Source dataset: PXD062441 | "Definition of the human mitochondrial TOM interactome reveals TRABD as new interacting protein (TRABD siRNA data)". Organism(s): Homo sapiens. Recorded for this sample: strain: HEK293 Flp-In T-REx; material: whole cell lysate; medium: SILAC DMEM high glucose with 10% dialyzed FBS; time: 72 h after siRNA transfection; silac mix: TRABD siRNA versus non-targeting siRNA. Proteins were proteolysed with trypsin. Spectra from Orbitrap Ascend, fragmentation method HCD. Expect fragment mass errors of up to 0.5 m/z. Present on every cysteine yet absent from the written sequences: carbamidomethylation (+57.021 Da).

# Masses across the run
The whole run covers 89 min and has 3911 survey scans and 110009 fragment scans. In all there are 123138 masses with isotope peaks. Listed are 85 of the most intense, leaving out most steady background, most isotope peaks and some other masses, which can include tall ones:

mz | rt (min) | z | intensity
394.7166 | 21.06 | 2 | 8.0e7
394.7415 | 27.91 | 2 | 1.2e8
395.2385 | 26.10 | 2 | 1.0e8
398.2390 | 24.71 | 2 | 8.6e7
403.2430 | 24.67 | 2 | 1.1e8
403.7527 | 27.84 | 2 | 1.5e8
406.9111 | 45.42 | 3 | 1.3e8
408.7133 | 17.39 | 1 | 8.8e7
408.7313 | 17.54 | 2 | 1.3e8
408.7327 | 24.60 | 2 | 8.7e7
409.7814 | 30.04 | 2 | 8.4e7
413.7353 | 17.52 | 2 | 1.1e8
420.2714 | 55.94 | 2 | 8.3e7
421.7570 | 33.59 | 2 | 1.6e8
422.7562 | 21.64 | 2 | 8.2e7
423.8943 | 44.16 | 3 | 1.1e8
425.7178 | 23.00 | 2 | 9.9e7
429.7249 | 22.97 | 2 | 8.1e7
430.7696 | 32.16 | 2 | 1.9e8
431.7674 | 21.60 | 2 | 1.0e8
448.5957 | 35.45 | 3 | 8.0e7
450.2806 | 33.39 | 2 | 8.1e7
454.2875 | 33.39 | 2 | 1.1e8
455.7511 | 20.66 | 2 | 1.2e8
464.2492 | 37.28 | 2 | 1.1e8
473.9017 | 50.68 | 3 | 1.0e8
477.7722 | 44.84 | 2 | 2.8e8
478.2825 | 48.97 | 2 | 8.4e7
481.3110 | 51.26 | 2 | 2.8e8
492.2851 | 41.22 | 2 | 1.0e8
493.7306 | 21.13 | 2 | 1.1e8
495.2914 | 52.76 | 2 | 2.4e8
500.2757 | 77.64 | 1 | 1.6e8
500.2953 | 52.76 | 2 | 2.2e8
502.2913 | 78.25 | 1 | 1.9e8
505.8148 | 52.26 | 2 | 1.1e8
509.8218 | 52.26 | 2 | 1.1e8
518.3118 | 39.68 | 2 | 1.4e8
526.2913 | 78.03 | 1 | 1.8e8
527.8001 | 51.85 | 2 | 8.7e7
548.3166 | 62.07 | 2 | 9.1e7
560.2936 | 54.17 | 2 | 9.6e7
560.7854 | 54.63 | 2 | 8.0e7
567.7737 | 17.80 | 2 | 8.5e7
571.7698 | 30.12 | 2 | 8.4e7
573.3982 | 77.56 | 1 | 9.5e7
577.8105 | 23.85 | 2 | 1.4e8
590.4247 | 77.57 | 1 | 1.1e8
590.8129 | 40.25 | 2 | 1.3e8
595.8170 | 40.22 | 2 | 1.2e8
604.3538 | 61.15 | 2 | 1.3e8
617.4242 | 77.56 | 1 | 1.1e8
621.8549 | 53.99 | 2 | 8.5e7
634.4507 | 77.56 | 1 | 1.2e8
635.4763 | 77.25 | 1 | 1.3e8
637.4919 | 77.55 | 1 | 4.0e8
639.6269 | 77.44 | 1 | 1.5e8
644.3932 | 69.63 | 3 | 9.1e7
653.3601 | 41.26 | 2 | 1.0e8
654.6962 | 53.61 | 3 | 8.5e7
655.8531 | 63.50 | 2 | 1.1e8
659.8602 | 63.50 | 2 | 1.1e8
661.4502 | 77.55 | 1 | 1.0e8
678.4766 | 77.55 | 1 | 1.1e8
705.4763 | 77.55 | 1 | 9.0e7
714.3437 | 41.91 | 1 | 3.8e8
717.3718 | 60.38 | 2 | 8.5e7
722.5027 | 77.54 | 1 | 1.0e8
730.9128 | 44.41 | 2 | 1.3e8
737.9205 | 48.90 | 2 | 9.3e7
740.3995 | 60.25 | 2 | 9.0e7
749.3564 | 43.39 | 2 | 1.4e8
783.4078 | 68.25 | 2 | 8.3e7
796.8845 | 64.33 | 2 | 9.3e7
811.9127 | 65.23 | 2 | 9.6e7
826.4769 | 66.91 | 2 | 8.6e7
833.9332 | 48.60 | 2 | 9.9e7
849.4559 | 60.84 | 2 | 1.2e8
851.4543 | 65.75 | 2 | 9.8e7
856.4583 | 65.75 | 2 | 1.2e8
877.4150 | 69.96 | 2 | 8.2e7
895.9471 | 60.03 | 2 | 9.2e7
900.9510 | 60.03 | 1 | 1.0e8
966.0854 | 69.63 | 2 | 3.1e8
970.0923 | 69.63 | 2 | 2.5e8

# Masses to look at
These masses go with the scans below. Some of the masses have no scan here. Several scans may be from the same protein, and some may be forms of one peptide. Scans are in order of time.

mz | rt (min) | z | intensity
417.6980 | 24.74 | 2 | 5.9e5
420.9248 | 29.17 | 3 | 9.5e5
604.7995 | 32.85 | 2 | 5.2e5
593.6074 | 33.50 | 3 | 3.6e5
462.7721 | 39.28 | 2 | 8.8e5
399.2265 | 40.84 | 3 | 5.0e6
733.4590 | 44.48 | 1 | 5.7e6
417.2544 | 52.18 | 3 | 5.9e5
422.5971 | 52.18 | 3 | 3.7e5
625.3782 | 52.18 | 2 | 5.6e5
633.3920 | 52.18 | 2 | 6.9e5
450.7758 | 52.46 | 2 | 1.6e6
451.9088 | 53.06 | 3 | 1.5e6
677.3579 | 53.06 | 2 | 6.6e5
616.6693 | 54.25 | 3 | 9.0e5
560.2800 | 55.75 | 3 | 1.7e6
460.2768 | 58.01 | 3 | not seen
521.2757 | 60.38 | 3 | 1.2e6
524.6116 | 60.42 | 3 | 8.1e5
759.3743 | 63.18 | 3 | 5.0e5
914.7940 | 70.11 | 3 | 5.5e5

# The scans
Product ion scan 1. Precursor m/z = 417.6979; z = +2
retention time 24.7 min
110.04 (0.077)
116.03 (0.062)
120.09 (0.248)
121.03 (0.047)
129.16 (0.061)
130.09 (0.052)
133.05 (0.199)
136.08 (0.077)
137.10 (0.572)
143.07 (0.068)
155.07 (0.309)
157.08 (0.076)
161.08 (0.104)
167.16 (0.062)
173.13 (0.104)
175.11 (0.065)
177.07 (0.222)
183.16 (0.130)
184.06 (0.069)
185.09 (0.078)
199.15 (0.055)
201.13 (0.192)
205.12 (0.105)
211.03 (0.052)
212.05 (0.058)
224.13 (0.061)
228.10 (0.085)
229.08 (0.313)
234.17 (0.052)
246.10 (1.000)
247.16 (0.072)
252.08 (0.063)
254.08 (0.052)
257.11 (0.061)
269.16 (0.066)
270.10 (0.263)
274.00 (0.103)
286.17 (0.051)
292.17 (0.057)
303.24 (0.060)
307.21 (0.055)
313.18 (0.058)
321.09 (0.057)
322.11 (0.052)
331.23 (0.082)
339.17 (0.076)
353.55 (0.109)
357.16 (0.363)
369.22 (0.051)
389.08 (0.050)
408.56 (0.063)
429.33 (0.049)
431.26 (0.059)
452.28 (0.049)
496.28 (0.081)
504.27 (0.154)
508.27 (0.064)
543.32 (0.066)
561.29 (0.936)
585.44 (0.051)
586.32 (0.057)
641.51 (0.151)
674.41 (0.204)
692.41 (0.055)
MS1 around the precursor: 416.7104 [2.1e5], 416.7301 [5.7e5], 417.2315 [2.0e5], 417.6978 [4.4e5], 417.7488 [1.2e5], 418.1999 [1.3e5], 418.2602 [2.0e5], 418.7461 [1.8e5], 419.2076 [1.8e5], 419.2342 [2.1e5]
Marked peaks: 155.07 y1+; 270.10 y2+; 357.16 y3+; 504.27 y4+; 561.29 y5+; 674.41 y6+; 274.00 b2+; 331.23 b3+; 137.10 y1-H2O+; 339.17 y3-H2O+; 543.32 y5-H2O+; 313.18 b3-H2O+; 133.05 a1+; 246.10 a2+; 120.09 imm(F)
First choice: CLGFSDK(+8.01) (0.99)
From: Multifunctional protein CAD (CAD, P27708)

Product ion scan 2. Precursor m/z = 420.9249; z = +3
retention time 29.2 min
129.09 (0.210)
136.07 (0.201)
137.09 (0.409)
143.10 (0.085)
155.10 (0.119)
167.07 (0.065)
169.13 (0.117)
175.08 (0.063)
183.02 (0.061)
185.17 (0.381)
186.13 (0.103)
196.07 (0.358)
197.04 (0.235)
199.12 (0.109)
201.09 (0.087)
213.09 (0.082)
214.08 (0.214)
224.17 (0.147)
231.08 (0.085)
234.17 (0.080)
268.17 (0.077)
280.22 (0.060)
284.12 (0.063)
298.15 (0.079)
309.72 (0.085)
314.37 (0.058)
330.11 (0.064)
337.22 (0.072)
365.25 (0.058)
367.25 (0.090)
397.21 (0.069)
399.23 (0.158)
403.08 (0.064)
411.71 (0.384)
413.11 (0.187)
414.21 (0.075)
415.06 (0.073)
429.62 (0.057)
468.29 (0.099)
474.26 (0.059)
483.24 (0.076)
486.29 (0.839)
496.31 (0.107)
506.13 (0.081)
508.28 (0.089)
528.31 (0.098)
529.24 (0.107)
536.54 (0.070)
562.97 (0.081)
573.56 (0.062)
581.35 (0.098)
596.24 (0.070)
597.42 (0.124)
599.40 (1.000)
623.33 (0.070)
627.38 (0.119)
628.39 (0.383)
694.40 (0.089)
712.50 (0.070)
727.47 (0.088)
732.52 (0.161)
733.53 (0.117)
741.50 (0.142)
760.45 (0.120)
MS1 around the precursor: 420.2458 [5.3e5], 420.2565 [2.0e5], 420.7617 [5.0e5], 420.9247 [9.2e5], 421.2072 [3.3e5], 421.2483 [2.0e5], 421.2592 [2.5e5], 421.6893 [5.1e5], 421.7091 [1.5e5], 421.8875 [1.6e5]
Marked peaks: 155.10 y1+; 268.17 y2+; 367.25 y3+; 496.31 y4+; 597.42 y5+; 760.45 y6+; 562.97 y9++; 365.25 b3+; 137.09 y1-H2O+; 483.24 b4-H2O+; 337.22 a3+; 136.07 imm(Y)
First choice: K(+8.01)IDK(+8.01)YTEVLK(+8.01) (0.90)
From: Large ribosomal subunit protein uL13 (RPL13A, P40429)

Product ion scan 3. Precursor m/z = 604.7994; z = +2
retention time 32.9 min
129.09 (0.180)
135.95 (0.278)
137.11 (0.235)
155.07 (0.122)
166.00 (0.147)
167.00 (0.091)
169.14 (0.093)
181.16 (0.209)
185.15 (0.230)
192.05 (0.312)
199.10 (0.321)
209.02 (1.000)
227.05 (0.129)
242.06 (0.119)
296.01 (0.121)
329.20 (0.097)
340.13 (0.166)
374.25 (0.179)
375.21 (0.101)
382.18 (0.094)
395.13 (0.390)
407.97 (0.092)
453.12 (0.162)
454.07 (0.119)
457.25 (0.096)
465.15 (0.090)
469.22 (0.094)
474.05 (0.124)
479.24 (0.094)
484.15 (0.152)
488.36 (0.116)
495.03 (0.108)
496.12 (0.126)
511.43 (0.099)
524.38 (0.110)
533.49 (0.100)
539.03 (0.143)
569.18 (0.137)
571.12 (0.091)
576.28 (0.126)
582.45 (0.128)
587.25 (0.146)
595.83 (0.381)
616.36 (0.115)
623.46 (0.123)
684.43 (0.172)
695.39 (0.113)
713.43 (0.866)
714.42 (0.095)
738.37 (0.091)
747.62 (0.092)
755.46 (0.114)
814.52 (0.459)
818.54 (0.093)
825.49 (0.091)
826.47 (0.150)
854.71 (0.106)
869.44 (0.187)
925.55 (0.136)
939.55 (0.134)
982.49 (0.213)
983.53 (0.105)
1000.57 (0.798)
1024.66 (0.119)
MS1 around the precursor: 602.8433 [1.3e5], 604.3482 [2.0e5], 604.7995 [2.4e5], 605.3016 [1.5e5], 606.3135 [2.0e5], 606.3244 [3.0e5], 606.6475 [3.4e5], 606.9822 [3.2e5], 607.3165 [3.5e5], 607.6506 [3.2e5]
Marked peaks: 155.07 y1+; 340.13 y3+; 469.22 y4+; 616.36 y5+; 713.43 y6+; 814.52 y7+; 407.97 y7++; 1000.57 y8+; 209.02 b2+; 395.13 b3+; 496.12 b4+; 869.44 b7+; 695.39 y6-H2O+; 982.49 y8-H2O+; 181.16 a2+; 595.83 precursor-H2O++; 714.42 y6+ isotope; 983.53 y8-H2O+ isotope
First choice: AHWTPFEGQK(+8.01) (0.99)
From: Multifunctional protein CAD (CAD, P27708)

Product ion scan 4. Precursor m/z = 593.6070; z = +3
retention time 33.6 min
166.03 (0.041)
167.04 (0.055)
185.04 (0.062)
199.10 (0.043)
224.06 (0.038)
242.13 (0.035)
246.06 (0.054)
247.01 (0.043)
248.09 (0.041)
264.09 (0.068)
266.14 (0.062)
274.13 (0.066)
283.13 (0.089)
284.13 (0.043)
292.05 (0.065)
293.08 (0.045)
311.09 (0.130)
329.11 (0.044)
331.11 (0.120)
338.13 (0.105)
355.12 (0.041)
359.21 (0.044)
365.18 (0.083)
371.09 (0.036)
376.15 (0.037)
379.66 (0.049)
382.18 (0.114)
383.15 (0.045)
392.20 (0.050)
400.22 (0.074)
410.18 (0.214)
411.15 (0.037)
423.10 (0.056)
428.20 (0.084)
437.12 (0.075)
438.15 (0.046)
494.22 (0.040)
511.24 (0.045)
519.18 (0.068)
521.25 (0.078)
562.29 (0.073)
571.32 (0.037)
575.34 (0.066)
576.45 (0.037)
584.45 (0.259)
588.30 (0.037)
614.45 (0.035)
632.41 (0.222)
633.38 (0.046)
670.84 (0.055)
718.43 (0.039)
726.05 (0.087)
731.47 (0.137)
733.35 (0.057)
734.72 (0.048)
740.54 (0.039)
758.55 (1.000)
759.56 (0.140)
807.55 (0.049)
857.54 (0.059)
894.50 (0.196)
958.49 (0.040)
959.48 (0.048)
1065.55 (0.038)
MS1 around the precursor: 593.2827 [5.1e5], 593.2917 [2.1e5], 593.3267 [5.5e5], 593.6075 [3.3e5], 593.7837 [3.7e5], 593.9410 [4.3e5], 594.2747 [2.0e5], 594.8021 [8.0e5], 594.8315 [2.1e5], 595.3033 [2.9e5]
Marked peaks: 185.04 y1+; 428.20 y3+; 807.55 y7+; 1065.55 y9+; 670.84 y11++; 311.09 b2+; 410.18 y3-H2O+; 726.05 y12-H2O++; 283.13 a2+
First choice: YFQFQEEGK(+8.01)EGENR(+10.01) (0.99)
From: Actin-related protein 2/3 complex subunit 2 (ARPC2, O15144)

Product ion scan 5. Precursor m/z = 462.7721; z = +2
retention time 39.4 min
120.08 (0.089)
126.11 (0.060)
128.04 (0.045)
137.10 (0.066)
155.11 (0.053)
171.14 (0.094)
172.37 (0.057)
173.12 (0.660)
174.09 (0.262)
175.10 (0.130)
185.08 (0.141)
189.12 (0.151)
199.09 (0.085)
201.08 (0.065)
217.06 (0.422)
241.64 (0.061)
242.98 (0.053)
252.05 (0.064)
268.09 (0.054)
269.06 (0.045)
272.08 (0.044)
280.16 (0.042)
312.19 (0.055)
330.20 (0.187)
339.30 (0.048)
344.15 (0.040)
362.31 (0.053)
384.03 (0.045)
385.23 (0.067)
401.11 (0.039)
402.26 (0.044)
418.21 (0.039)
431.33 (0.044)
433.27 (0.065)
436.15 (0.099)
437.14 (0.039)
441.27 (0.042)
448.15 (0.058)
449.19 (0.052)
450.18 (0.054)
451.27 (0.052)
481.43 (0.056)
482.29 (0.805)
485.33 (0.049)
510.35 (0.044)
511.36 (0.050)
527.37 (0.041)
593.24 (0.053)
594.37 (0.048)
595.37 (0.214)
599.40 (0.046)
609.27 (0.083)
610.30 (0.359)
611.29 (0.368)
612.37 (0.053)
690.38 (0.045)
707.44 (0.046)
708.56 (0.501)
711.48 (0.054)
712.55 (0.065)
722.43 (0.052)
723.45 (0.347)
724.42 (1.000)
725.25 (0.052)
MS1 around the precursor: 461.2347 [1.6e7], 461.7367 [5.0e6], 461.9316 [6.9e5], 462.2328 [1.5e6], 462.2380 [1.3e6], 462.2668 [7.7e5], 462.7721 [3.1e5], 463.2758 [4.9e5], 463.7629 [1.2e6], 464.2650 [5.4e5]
Marked peaks: 185.08 y1+; 385.23 y3+; 482.29 y4+; 595.37 y5+; 708.56 y6+; 217.06 b2+; 330.20 b3+; 199.09 b2-H2O+; 312.19 b3-H2O+; 722.43 b7-H2O+; 189.12 a2+
First choice: SELLPTVR(+10.01) (0.99)
From: Multifunctional protein CAD (CAD, P27708)

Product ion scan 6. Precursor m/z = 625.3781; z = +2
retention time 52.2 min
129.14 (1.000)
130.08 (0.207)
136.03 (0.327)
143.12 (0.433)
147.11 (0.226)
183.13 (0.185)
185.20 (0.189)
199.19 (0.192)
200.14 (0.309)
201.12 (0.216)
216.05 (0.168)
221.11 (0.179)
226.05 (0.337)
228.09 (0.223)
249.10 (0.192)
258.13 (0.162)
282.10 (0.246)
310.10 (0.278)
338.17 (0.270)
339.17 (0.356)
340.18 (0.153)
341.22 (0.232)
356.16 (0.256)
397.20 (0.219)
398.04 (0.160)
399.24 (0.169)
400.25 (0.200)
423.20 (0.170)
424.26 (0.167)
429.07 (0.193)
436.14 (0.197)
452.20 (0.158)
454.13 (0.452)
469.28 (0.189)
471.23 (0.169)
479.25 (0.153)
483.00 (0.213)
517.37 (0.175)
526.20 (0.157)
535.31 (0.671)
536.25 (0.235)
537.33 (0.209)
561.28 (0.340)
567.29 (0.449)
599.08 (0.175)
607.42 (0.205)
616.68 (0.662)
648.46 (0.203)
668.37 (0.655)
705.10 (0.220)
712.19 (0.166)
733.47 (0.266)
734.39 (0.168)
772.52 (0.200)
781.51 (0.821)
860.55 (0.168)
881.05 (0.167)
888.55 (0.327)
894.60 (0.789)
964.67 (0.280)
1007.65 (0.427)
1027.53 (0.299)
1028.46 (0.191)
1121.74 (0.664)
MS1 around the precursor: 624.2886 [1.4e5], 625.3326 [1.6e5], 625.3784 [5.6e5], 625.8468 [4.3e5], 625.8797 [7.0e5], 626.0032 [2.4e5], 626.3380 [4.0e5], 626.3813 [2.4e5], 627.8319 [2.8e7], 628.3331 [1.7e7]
Marked peaks: 147.11 y1+; 310.10 y2+; 397.20 y3+; 454.13 y4+; 567.29 y5+; 668.37 y6+; 781.51 y7+; 894.60 y8+; 1007.65 y9+; 1121.74 y10+; 561.28 y10++; 356.16 b3+; 469.28 b4+; 129.14 y1-H2O+; 436.14 y4-H2O+; 226.05 b2-NH3+; 338.17 b3-H2O+; 339.17 b3-NH3+; 452.20 b4-NH3+; 616.68 precursor-H2O++; 136.03 imm(Y)
First choice: KNILLTIGSYK (0.99)
From: Multifunctional protein CAD (CAD, P27708)

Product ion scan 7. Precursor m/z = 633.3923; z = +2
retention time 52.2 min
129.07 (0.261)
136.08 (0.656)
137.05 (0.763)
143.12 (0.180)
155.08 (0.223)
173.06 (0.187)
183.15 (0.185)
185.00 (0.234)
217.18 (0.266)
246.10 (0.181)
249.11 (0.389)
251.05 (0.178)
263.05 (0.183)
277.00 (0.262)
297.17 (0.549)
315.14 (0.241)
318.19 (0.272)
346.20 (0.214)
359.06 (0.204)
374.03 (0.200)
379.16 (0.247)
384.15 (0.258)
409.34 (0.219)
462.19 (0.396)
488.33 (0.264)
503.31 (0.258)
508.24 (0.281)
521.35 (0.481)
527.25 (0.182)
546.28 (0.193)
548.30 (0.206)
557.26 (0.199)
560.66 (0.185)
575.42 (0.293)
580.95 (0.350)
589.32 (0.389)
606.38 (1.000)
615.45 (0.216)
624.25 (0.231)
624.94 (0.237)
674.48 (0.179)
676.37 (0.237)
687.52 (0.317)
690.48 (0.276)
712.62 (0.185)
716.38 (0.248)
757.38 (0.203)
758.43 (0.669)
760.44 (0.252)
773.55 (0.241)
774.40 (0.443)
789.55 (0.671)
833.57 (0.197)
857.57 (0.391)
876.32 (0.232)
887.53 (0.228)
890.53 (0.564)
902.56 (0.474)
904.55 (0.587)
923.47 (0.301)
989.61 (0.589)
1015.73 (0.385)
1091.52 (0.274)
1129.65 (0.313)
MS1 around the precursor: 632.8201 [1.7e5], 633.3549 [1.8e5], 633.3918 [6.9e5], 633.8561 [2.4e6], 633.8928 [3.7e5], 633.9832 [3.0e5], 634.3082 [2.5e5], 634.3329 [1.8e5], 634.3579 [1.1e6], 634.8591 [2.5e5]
Marked peaks: 155.08 y1+; 318.19 y2+; 462.19 y4+; 575.42 y5+; 676.37 y6+; 789.55 y7+; 902.56 y8+; 1015.73 y9+; 1129.65 y10+; 251.05 b2+; 137.05 y1-H2O+; 346.20 b3-H2O+; 674.48 b6-NH3+; 624.25 precursor-H2O++; 136.08 imm(Y)
First choice: K(+8.01)NILLTIGSYK(+8.01) (0.99)
From: Multifunctional protein CAD (CAD, P27708)

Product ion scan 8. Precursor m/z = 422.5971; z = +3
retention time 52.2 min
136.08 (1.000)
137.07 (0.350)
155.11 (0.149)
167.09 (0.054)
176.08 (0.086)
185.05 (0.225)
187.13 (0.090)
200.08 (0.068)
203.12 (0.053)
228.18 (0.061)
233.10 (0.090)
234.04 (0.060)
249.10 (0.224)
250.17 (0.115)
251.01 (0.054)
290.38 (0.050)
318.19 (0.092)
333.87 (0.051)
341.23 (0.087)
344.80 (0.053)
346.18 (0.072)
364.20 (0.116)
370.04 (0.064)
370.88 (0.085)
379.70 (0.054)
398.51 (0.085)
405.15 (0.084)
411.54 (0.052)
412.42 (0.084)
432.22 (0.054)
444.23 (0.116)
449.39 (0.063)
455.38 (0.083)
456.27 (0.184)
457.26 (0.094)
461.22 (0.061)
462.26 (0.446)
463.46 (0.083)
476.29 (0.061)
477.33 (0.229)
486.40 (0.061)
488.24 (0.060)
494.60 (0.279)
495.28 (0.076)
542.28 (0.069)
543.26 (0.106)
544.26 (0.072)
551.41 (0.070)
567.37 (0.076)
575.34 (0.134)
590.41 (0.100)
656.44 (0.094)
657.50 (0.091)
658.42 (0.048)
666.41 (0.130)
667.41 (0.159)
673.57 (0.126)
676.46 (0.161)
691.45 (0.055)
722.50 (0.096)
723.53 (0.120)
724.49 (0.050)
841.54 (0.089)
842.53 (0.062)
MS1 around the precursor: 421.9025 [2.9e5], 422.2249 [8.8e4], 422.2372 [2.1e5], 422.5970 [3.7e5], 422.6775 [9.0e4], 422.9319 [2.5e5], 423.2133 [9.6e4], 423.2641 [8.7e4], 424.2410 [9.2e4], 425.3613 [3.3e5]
The same neutral mass as scan 7, in a different charge state and at about the same time. Recurring here: scan 7's y1+, y2+, y4+, y5+ and y6+.
Marked peaks: 155.11 y1+; 318.19 y2+; 405.15 y3+; 203.12 y3++; 462.26 y4+; 575.34 y5+; 676.46 y6+; 364.20 b3+; 477.33 b4+; 590.41 b5+; 691.45 b6+; 444.23 y4-H2O+; 233.10 b2-H2O+; 136.08 imm(Y)
First choice: K(+8.01)NILLTIGSYK(+8.01) (0.99)
From: Multifunctional protein CAD (CAD, P27708)

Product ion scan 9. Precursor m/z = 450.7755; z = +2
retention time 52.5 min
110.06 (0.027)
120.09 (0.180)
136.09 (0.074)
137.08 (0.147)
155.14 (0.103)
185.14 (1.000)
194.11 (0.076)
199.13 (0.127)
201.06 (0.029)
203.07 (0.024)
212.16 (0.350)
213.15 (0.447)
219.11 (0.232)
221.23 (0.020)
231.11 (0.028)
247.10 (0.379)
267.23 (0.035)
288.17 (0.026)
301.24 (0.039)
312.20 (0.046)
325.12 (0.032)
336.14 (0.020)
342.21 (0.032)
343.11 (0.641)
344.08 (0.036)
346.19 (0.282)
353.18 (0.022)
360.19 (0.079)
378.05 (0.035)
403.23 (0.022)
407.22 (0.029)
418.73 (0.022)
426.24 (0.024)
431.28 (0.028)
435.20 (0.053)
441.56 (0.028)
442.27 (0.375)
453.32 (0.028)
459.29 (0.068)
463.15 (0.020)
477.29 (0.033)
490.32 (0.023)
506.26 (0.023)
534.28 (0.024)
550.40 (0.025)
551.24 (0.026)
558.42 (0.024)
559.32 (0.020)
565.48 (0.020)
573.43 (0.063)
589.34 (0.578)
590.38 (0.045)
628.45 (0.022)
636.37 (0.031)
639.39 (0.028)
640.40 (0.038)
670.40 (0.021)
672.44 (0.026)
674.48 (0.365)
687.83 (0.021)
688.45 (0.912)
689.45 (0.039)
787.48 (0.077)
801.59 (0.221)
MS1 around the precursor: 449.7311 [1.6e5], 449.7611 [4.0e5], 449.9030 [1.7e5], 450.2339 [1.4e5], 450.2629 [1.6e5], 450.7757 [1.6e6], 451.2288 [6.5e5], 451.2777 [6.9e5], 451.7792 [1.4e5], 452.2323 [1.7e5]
Marked peaks: 155.14 y1+; 212.16 y2+; 343.11 y3+; 442.27 y4+; 589.34 y5+; 688.45 y6+; 801.59 y7+; 213.15 b2+; 312.20 b3+; 459.29 b4+; 558.42 b5+; 689.45 b6+; 137.08 y1-H2O+; 194.11 y2-H2O+; 670.40 y6-H2O+; 185.14 a2+; 431.28 a4+; 120.09 imm(F); 590.38 y5+ isotope
First choice: VLVFVMGK(+8.01) (0.99)
From: Profilin-2 (PFN2, P35080)

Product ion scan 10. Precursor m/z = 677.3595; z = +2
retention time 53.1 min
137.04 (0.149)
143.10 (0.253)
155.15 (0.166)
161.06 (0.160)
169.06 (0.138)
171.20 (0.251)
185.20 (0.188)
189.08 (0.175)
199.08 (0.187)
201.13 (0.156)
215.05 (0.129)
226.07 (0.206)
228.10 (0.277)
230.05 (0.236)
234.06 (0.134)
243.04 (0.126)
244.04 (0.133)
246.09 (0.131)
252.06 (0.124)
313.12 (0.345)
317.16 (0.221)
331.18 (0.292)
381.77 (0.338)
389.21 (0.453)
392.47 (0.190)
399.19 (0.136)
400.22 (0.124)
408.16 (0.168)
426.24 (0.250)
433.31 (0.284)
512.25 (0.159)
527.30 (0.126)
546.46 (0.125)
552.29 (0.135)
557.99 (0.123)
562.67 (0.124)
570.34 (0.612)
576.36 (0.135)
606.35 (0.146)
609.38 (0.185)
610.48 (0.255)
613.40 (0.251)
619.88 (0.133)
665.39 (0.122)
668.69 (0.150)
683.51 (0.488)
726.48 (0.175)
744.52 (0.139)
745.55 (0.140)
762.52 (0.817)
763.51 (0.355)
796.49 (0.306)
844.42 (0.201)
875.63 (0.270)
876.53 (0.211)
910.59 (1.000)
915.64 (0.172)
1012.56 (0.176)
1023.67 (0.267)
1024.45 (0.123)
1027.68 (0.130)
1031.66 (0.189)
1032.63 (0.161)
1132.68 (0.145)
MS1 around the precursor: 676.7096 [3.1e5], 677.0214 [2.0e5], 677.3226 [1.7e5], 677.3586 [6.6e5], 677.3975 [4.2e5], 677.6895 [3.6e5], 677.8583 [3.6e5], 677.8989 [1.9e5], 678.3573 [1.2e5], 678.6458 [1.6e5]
Marked peaks: 185.20 y1+; 433.31 y3+; 570.34 y4+; 683.51 y5+; 796.49 y6+; 910.59 y7+; 1023.67 y8+; 619.88 y10++; 230.05 b2+; 331.18 b3+; 665.39 y5-H2O+; 313.12 b3-H2O+; 426.24 b4-H2O+; 668.69 precursor-H2O++
First choice: DNTINLIHTFR(+10.01) (0.99)
From: Actin-related protein 2/3 complex subunit 2 (ARPC2, O15144)

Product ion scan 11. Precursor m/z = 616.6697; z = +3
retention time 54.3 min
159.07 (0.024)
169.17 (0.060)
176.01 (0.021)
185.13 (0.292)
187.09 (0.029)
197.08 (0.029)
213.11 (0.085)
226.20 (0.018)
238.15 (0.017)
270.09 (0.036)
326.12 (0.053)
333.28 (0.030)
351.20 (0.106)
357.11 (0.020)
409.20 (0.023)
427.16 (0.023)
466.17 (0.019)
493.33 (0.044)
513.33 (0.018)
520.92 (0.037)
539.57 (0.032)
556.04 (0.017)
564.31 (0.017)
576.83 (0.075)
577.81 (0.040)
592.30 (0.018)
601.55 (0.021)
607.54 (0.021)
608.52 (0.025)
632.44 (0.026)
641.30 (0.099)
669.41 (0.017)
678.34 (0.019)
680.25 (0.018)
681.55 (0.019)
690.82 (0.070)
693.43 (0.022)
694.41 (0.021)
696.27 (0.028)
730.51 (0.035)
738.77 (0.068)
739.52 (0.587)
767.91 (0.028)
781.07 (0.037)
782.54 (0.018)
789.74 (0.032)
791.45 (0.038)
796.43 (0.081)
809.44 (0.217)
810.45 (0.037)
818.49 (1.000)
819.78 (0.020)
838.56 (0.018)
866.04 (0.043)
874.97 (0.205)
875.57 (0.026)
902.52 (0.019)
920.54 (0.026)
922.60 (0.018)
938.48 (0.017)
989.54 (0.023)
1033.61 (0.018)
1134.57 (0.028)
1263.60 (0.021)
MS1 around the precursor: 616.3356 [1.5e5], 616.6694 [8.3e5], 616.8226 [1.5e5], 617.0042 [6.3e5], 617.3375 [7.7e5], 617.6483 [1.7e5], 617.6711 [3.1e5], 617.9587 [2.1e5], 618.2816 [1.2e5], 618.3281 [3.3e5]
Marked peaks: 185.13 y1+; 351.20 y2+; 809.44 y6+; 938.48 y7+; 641.30 y10++; 690.82 y11++; 739.52 y12++; 818.49 y14++; 874.97 y15++; 213.11 b2+; 270.09 b3+; 333.28 y2-H2O+; 791.45 y6-H2O+; 1263.60 y10-H2O+; 632.44 y10-H2O++; 866.04 y15-H2O++; 810.45 y6+ isotope
First choice: VLGTPVETIELTEDR(+10.01)R(+10.01) (0.99)
From: Multifunctional protein CAD (CAD, P27708)

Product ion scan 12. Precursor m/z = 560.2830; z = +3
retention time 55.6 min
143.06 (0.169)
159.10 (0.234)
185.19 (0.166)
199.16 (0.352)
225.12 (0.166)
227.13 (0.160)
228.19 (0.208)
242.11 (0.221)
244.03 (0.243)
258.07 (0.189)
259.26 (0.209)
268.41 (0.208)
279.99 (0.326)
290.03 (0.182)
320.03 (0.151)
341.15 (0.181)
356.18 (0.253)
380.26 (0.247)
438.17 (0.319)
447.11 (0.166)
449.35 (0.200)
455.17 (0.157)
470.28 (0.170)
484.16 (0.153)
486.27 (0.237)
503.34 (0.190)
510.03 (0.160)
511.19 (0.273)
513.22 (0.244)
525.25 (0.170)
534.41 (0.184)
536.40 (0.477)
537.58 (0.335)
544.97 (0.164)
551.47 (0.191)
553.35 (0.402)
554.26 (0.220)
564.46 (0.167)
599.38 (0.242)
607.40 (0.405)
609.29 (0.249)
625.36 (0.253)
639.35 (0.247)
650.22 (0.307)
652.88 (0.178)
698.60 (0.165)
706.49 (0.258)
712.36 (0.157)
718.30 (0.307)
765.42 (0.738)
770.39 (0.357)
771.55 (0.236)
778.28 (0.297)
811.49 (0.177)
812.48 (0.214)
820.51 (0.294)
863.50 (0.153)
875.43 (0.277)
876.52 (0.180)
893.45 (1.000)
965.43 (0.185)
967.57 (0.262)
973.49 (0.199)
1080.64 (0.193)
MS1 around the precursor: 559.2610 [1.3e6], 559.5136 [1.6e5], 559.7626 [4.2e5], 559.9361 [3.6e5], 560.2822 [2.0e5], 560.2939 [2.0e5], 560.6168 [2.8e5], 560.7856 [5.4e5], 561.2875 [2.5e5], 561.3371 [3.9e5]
Marked peaks: 185.19 y1+; 536.40 y4+; 607.40 y5+; 706.49 y6+; 820.51 y7+; 967.57 y8+; 1080.64 y9+; 609.29 y10++; 652.88 y11++; 718.30 y12++; 599.38 b5+; 712.36 b6+; 973.49 b8+; 227.13 b2-NH3+
First choice: DQMSHLFNVAHTLR(+10.01) (0.99)
From: Multifunctional protein CAD (CAD, P27708)

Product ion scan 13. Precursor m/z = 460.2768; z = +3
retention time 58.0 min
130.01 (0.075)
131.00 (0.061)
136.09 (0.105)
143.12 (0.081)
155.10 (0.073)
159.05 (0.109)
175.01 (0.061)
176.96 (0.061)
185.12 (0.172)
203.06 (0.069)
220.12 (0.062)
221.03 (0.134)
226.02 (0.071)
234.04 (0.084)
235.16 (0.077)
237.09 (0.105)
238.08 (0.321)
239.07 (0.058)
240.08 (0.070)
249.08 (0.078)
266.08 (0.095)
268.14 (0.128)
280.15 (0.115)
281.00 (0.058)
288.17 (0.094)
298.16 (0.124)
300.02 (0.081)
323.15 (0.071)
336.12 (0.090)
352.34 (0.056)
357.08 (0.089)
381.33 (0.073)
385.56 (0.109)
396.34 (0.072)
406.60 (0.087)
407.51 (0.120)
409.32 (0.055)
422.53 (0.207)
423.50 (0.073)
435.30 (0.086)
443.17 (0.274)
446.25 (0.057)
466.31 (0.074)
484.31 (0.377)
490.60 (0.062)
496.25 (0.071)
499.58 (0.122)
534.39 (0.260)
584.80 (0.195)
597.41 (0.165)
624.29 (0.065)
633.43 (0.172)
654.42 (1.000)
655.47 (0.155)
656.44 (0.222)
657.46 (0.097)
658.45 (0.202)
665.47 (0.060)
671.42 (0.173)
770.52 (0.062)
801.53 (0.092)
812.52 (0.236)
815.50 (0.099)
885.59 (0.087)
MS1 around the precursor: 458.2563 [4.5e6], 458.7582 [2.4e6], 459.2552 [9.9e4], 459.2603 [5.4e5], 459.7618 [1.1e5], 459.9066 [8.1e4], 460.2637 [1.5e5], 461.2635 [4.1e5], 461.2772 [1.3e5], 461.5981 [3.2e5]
Marked peaks: 185.12 y1+; 298.16 y2+; 435.30 y3+; 534.39 y4+; 671.42 y5+; 770.52 y6+; 885.59 y7+; 443.17 y7++; 584.80 y10++; 633.43 y11++; 268.14 b3+; 381.33 b4+; 280.15 y2-H2O+; 654.42 y5-NH3+; 240.08 a3+; 466.31 a5+; 655.47 y5-NH3+ isotope
First choice: LPGLIDVHVHLR(+10.01) (0.99)
From: Multifunctional protein CAD (CAD, P27708)

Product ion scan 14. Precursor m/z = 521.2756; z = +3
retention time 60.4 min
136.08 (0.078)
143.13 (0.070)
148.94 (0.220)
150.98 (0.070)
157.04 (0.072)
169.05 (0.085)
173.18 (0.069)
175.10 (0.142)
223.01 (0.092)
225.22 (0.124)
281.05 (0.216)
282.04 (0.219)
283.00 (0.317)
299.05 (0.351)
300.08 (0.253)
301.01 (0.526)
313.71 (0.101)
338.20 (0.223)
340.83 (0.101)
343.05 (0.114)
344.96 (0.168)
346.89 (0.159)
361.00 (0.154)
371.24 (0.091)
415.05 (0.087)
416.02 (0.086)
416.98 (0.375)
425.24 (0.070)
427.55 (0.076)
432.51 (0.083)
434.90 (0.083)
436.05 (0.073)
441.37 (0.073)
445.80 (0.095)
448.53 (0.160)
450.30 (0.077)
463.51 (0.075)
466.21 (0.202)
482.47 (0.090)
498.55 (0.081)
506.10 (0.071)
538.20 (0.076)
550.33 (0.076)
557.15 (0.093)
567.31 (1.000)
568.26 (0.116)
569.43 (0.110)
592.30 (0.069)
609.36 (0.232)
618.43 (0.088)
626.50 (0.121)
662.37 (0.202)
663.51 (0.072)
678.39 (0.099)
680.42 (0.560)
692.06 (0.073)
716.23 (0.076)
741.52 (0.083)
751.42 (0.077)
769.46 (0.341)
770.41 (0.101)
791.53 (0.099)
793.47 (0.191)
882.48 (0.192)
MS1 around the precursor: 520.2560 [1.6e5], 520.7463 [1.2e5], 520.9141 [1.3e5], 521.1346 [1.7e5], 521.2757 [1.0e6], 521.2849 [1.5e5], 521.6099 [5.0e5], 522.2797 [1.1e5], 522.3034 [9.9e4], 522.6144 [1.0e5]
Marked peaks: 175.10 y1+; 466.21 y3+; 567.31 y4+; 680.42 y5+; 340.83 y5++; 793.47 y6+; 425.24 b4+; 538.20 b5+; 609.36 b6+; 769.46 b7+; 882.48 b8+; 498.55 b9++; 157.04 y1-H2O+; 550.33 y4-NH3+; 662.37 y5-H2O+; 751.42 b7-H2O+; 173.18 a2+; 338.20 y2+ or b3+; 136.08 imm(Y); 568.26 y4+ isotope; 663.51 y5-H2O+ isotope; 770.41 b7+ isotope
First choice: TVHSLACLLTQYR (0.99)
From: Multifunctional protein CAD (CAD, P27708)

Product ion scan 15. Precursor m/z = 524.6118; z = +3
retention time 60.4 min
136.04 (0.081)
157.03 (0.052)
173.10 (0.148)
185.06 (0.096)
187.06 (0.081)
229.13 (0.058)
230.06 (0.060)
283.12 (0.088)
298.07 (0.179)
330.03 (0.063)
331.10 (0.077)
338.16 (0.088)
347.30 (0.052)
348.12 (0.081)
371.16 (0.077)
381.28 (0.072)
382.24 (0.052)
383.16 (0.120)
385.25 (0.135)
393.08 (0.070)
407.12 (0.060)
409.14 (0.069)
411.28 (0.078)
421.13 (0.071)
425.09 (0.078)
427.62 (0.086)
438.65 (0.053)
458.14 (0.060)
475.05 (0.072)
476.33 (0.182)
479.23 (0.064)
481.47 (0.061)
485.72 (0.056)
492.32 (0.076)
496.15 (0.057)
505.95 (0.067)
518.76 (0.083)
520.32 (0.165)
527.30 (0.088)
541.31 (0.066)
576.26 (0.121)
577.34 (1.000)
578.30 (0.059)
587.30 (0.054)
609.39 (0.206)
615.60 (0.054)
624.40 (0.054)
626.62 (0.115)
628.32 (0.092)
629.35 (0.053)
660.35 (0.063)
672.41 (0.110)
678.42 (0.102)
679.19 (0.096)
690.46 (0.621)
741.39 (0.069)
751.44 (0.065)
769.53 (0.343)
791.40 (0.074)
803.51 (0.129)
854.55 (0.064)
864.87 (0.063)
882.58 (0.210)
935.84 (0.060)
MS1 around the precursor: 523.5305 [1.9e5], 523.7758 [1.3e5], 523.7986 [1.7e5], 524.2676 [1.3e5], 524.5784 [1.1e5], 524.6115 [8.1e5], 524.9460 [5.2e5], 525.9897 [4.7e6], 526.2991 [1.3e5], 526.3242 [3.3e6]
Relative to scan 14, the neutral mass is about 10.01 Da heavier. The peaks in common include scan 14's b6+, b7+ and b8+. Shifted by that mass: scan 14's y1+ to 185.06, y3+ to 476.33, y4+ to 577.34, y5+ to 690.46, y6+ to 803.51.
Marked peaks: 185.06 y1+; 348.12 y2+; 476.33 y3+; 577.34 y4+; 690.46 y5+; 803.51 y6+; 338.16 b3+; 609.39 b6+; 769.53 b7+; 385.25 b7++; 882.58 b8+; 672.41 y5-H2O+; 520.32 b5-H2O+; 751.44 b7-H2O+; 173.10 a2+; 518.76 precursor-H2O+++; 136.04 imm(Y); 578.30 y4+ isotope
First choice: TVHSLACLLTQYR(+10.01) (0.99)
From: Multifunctional protein CAD (CAD, P27708)

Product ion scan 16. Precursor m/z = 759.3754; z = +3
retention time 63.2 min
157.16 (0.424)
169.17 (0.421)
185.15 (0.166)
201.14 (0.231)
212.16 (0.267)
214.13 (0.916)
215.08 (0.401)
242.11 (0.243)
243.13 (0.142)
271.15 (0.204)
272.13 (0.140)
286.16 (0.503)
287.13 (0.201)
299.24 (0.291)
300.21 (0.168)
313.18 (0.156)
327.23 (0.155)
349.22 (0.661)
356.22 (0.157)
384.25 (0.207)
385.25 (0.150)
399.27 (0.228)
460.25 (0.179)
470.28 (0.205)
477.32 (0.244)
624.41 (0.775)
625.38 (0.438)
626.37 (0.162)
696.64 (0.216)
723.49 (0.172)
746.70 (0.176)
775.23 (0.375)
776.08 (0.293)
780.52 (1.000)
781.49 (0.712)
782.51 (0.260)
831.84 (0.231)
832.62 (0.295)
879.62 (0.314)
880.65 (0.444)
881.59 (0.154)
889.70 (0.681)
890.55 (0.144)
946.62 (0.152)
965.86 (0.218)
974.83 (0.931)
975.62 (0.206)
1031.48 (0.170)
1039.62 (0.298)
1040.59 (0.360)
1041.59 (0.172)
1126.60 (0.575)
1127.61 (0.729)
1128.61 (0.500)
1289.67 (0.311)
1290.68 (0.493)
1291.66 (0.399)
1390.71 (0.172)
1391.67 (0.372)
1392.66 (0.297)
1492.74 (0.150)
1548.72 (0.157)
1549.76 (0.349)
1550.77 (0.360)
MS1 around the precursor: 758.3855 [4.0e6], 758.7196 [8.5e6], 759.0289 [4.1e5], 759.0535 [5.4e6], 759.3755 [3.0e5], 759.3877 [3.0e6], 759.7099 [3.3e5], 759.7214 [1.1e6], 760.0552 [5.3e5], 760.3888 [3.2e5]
Marked peaks: no ion series assigned
First choice: no peptide assigned

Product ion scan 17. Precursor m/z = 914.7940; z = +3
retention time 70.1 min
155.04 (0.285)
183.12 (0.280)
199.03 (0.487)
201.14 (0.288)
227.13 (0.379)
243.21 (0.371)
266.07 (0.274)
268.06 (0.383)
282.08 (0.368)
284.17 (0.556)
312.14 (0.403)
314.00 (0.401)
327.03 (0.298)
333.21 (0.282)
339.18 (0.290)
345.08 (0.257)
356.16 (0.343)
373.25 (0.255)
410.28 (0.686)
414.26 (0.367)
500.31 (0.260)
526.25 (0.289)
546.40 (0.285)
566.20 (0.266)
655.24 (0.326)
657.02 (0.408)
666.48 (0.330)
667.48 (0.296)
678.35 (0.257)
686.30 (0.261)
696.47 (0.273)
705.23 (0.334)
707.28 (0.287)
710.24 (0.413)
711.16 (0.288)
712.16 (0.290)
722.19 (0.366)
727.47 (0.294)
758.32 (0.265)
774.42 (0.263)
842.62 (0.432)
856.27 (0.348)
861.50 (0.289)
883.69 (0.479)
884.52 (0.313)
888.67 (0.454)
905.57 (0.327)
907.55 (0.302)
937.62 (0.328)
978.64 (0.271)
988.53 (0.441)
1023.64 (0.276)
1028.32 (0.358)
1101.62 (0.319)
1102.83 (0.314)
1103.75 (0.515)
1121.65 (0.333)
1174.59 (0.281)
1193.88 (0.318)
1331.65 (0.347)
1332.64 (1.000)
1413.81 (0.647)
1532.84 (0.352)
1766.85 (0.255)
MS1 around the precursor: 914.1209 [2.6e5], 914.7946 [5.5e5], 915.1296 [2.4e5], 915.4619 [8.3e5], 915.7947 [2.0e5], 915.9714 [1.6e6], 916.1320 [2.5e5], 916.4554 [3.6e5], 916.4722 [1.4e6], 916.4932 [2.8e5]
Marked peaks: 155.04 y1+; 678.35 y6+; 988.53 y8+; 1103.75 y9+; 1174.59 y10+; 1332.64 y12+; 1532.84 y14+; 1766.85 y16+; 1193.88 y22++; 227.13 b2+; 356.16 b3+; 1121.65 b10-H2O+; 199.03 a2+
First choice: LLESLGYSLYASLGTADFYTEHGVK(+8.01) (0.90)
From: Multifunctional protein CAD (CAD, P27708)

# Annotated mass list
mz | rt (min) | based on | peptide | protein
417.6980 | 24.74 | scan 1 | CLGFSDK(+8.01) | CAD
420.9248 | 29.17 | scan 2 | K(+8.01)IDK(+8.01)YTEVLK(+8.01) | RPL13A
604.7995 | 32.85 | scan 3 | AHWTPFEGQK(+8.01) | CAD
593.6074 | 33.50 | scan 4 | YFQFQEEGK(+8.01)EGENR(+10.01) | ARPC2
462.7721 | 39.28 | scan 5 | SELLPTVR(+10.01) | CAD
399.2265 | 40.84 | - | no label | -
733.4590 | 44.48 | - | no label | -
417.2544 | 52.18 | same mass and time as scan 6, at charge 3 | KNILLTIGSYK | CAD
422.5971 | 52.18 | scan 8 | K(+8.01)NILLTIGSYK(+8.01) | CAD
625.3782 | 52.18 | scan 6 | KNILLTIGSYK | CAD
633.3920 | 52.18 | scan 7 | K(+8.01)NILLTIGSYK(+8.01) | CAD
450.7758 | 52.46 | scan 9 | VLVFVMGK(+8.01) | PFN2
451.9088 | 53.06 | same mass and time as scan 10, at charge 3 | DNTINLIHTFR(+10.01) | ARPC2
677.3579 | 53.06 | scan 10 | DNTINLIHTFR(+10.01) | ARPC2
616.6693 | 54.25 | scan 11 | VLGTPVETIELTEDR(+10.01)R(+10.01) | CAD
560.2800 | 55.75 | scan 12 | DQMSHLFNVAHTLR(+10.01) | CAD
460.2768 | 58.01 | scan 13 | LPGLIDVHVHLR(+10.01) | CAD
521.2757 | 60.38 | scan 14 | TVHSLACLLTQYR | CAD
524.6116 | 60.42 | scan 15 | TVHSLACLLTQYR(+10.01) | CAD
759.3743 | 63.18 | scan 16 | no label | -
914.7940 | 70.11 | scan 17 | LLESLGYSLYASLGTADFYTEHGVK(+8.01) | CAD

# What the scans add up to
- Scans 1, 3, 5, 6, 7, 8, 11, 12, 13, 14, 15 and 17: 9 peptides of Multifunctional protein CAD (CAD, P27708). These scans cover residues 501-516, 868-874, 1313-1323, 1326-1358, 1464-1475, 1769-1778, 1935-1948 and 2086-2098 of its 2225 residues.
- Scans 4 and 10: 2 peptides of Actin-related protein 2/3 complex subunit 2 (ARPC2, O15144). These scans cover residues 128-141 and 238-248 of its 300 residues.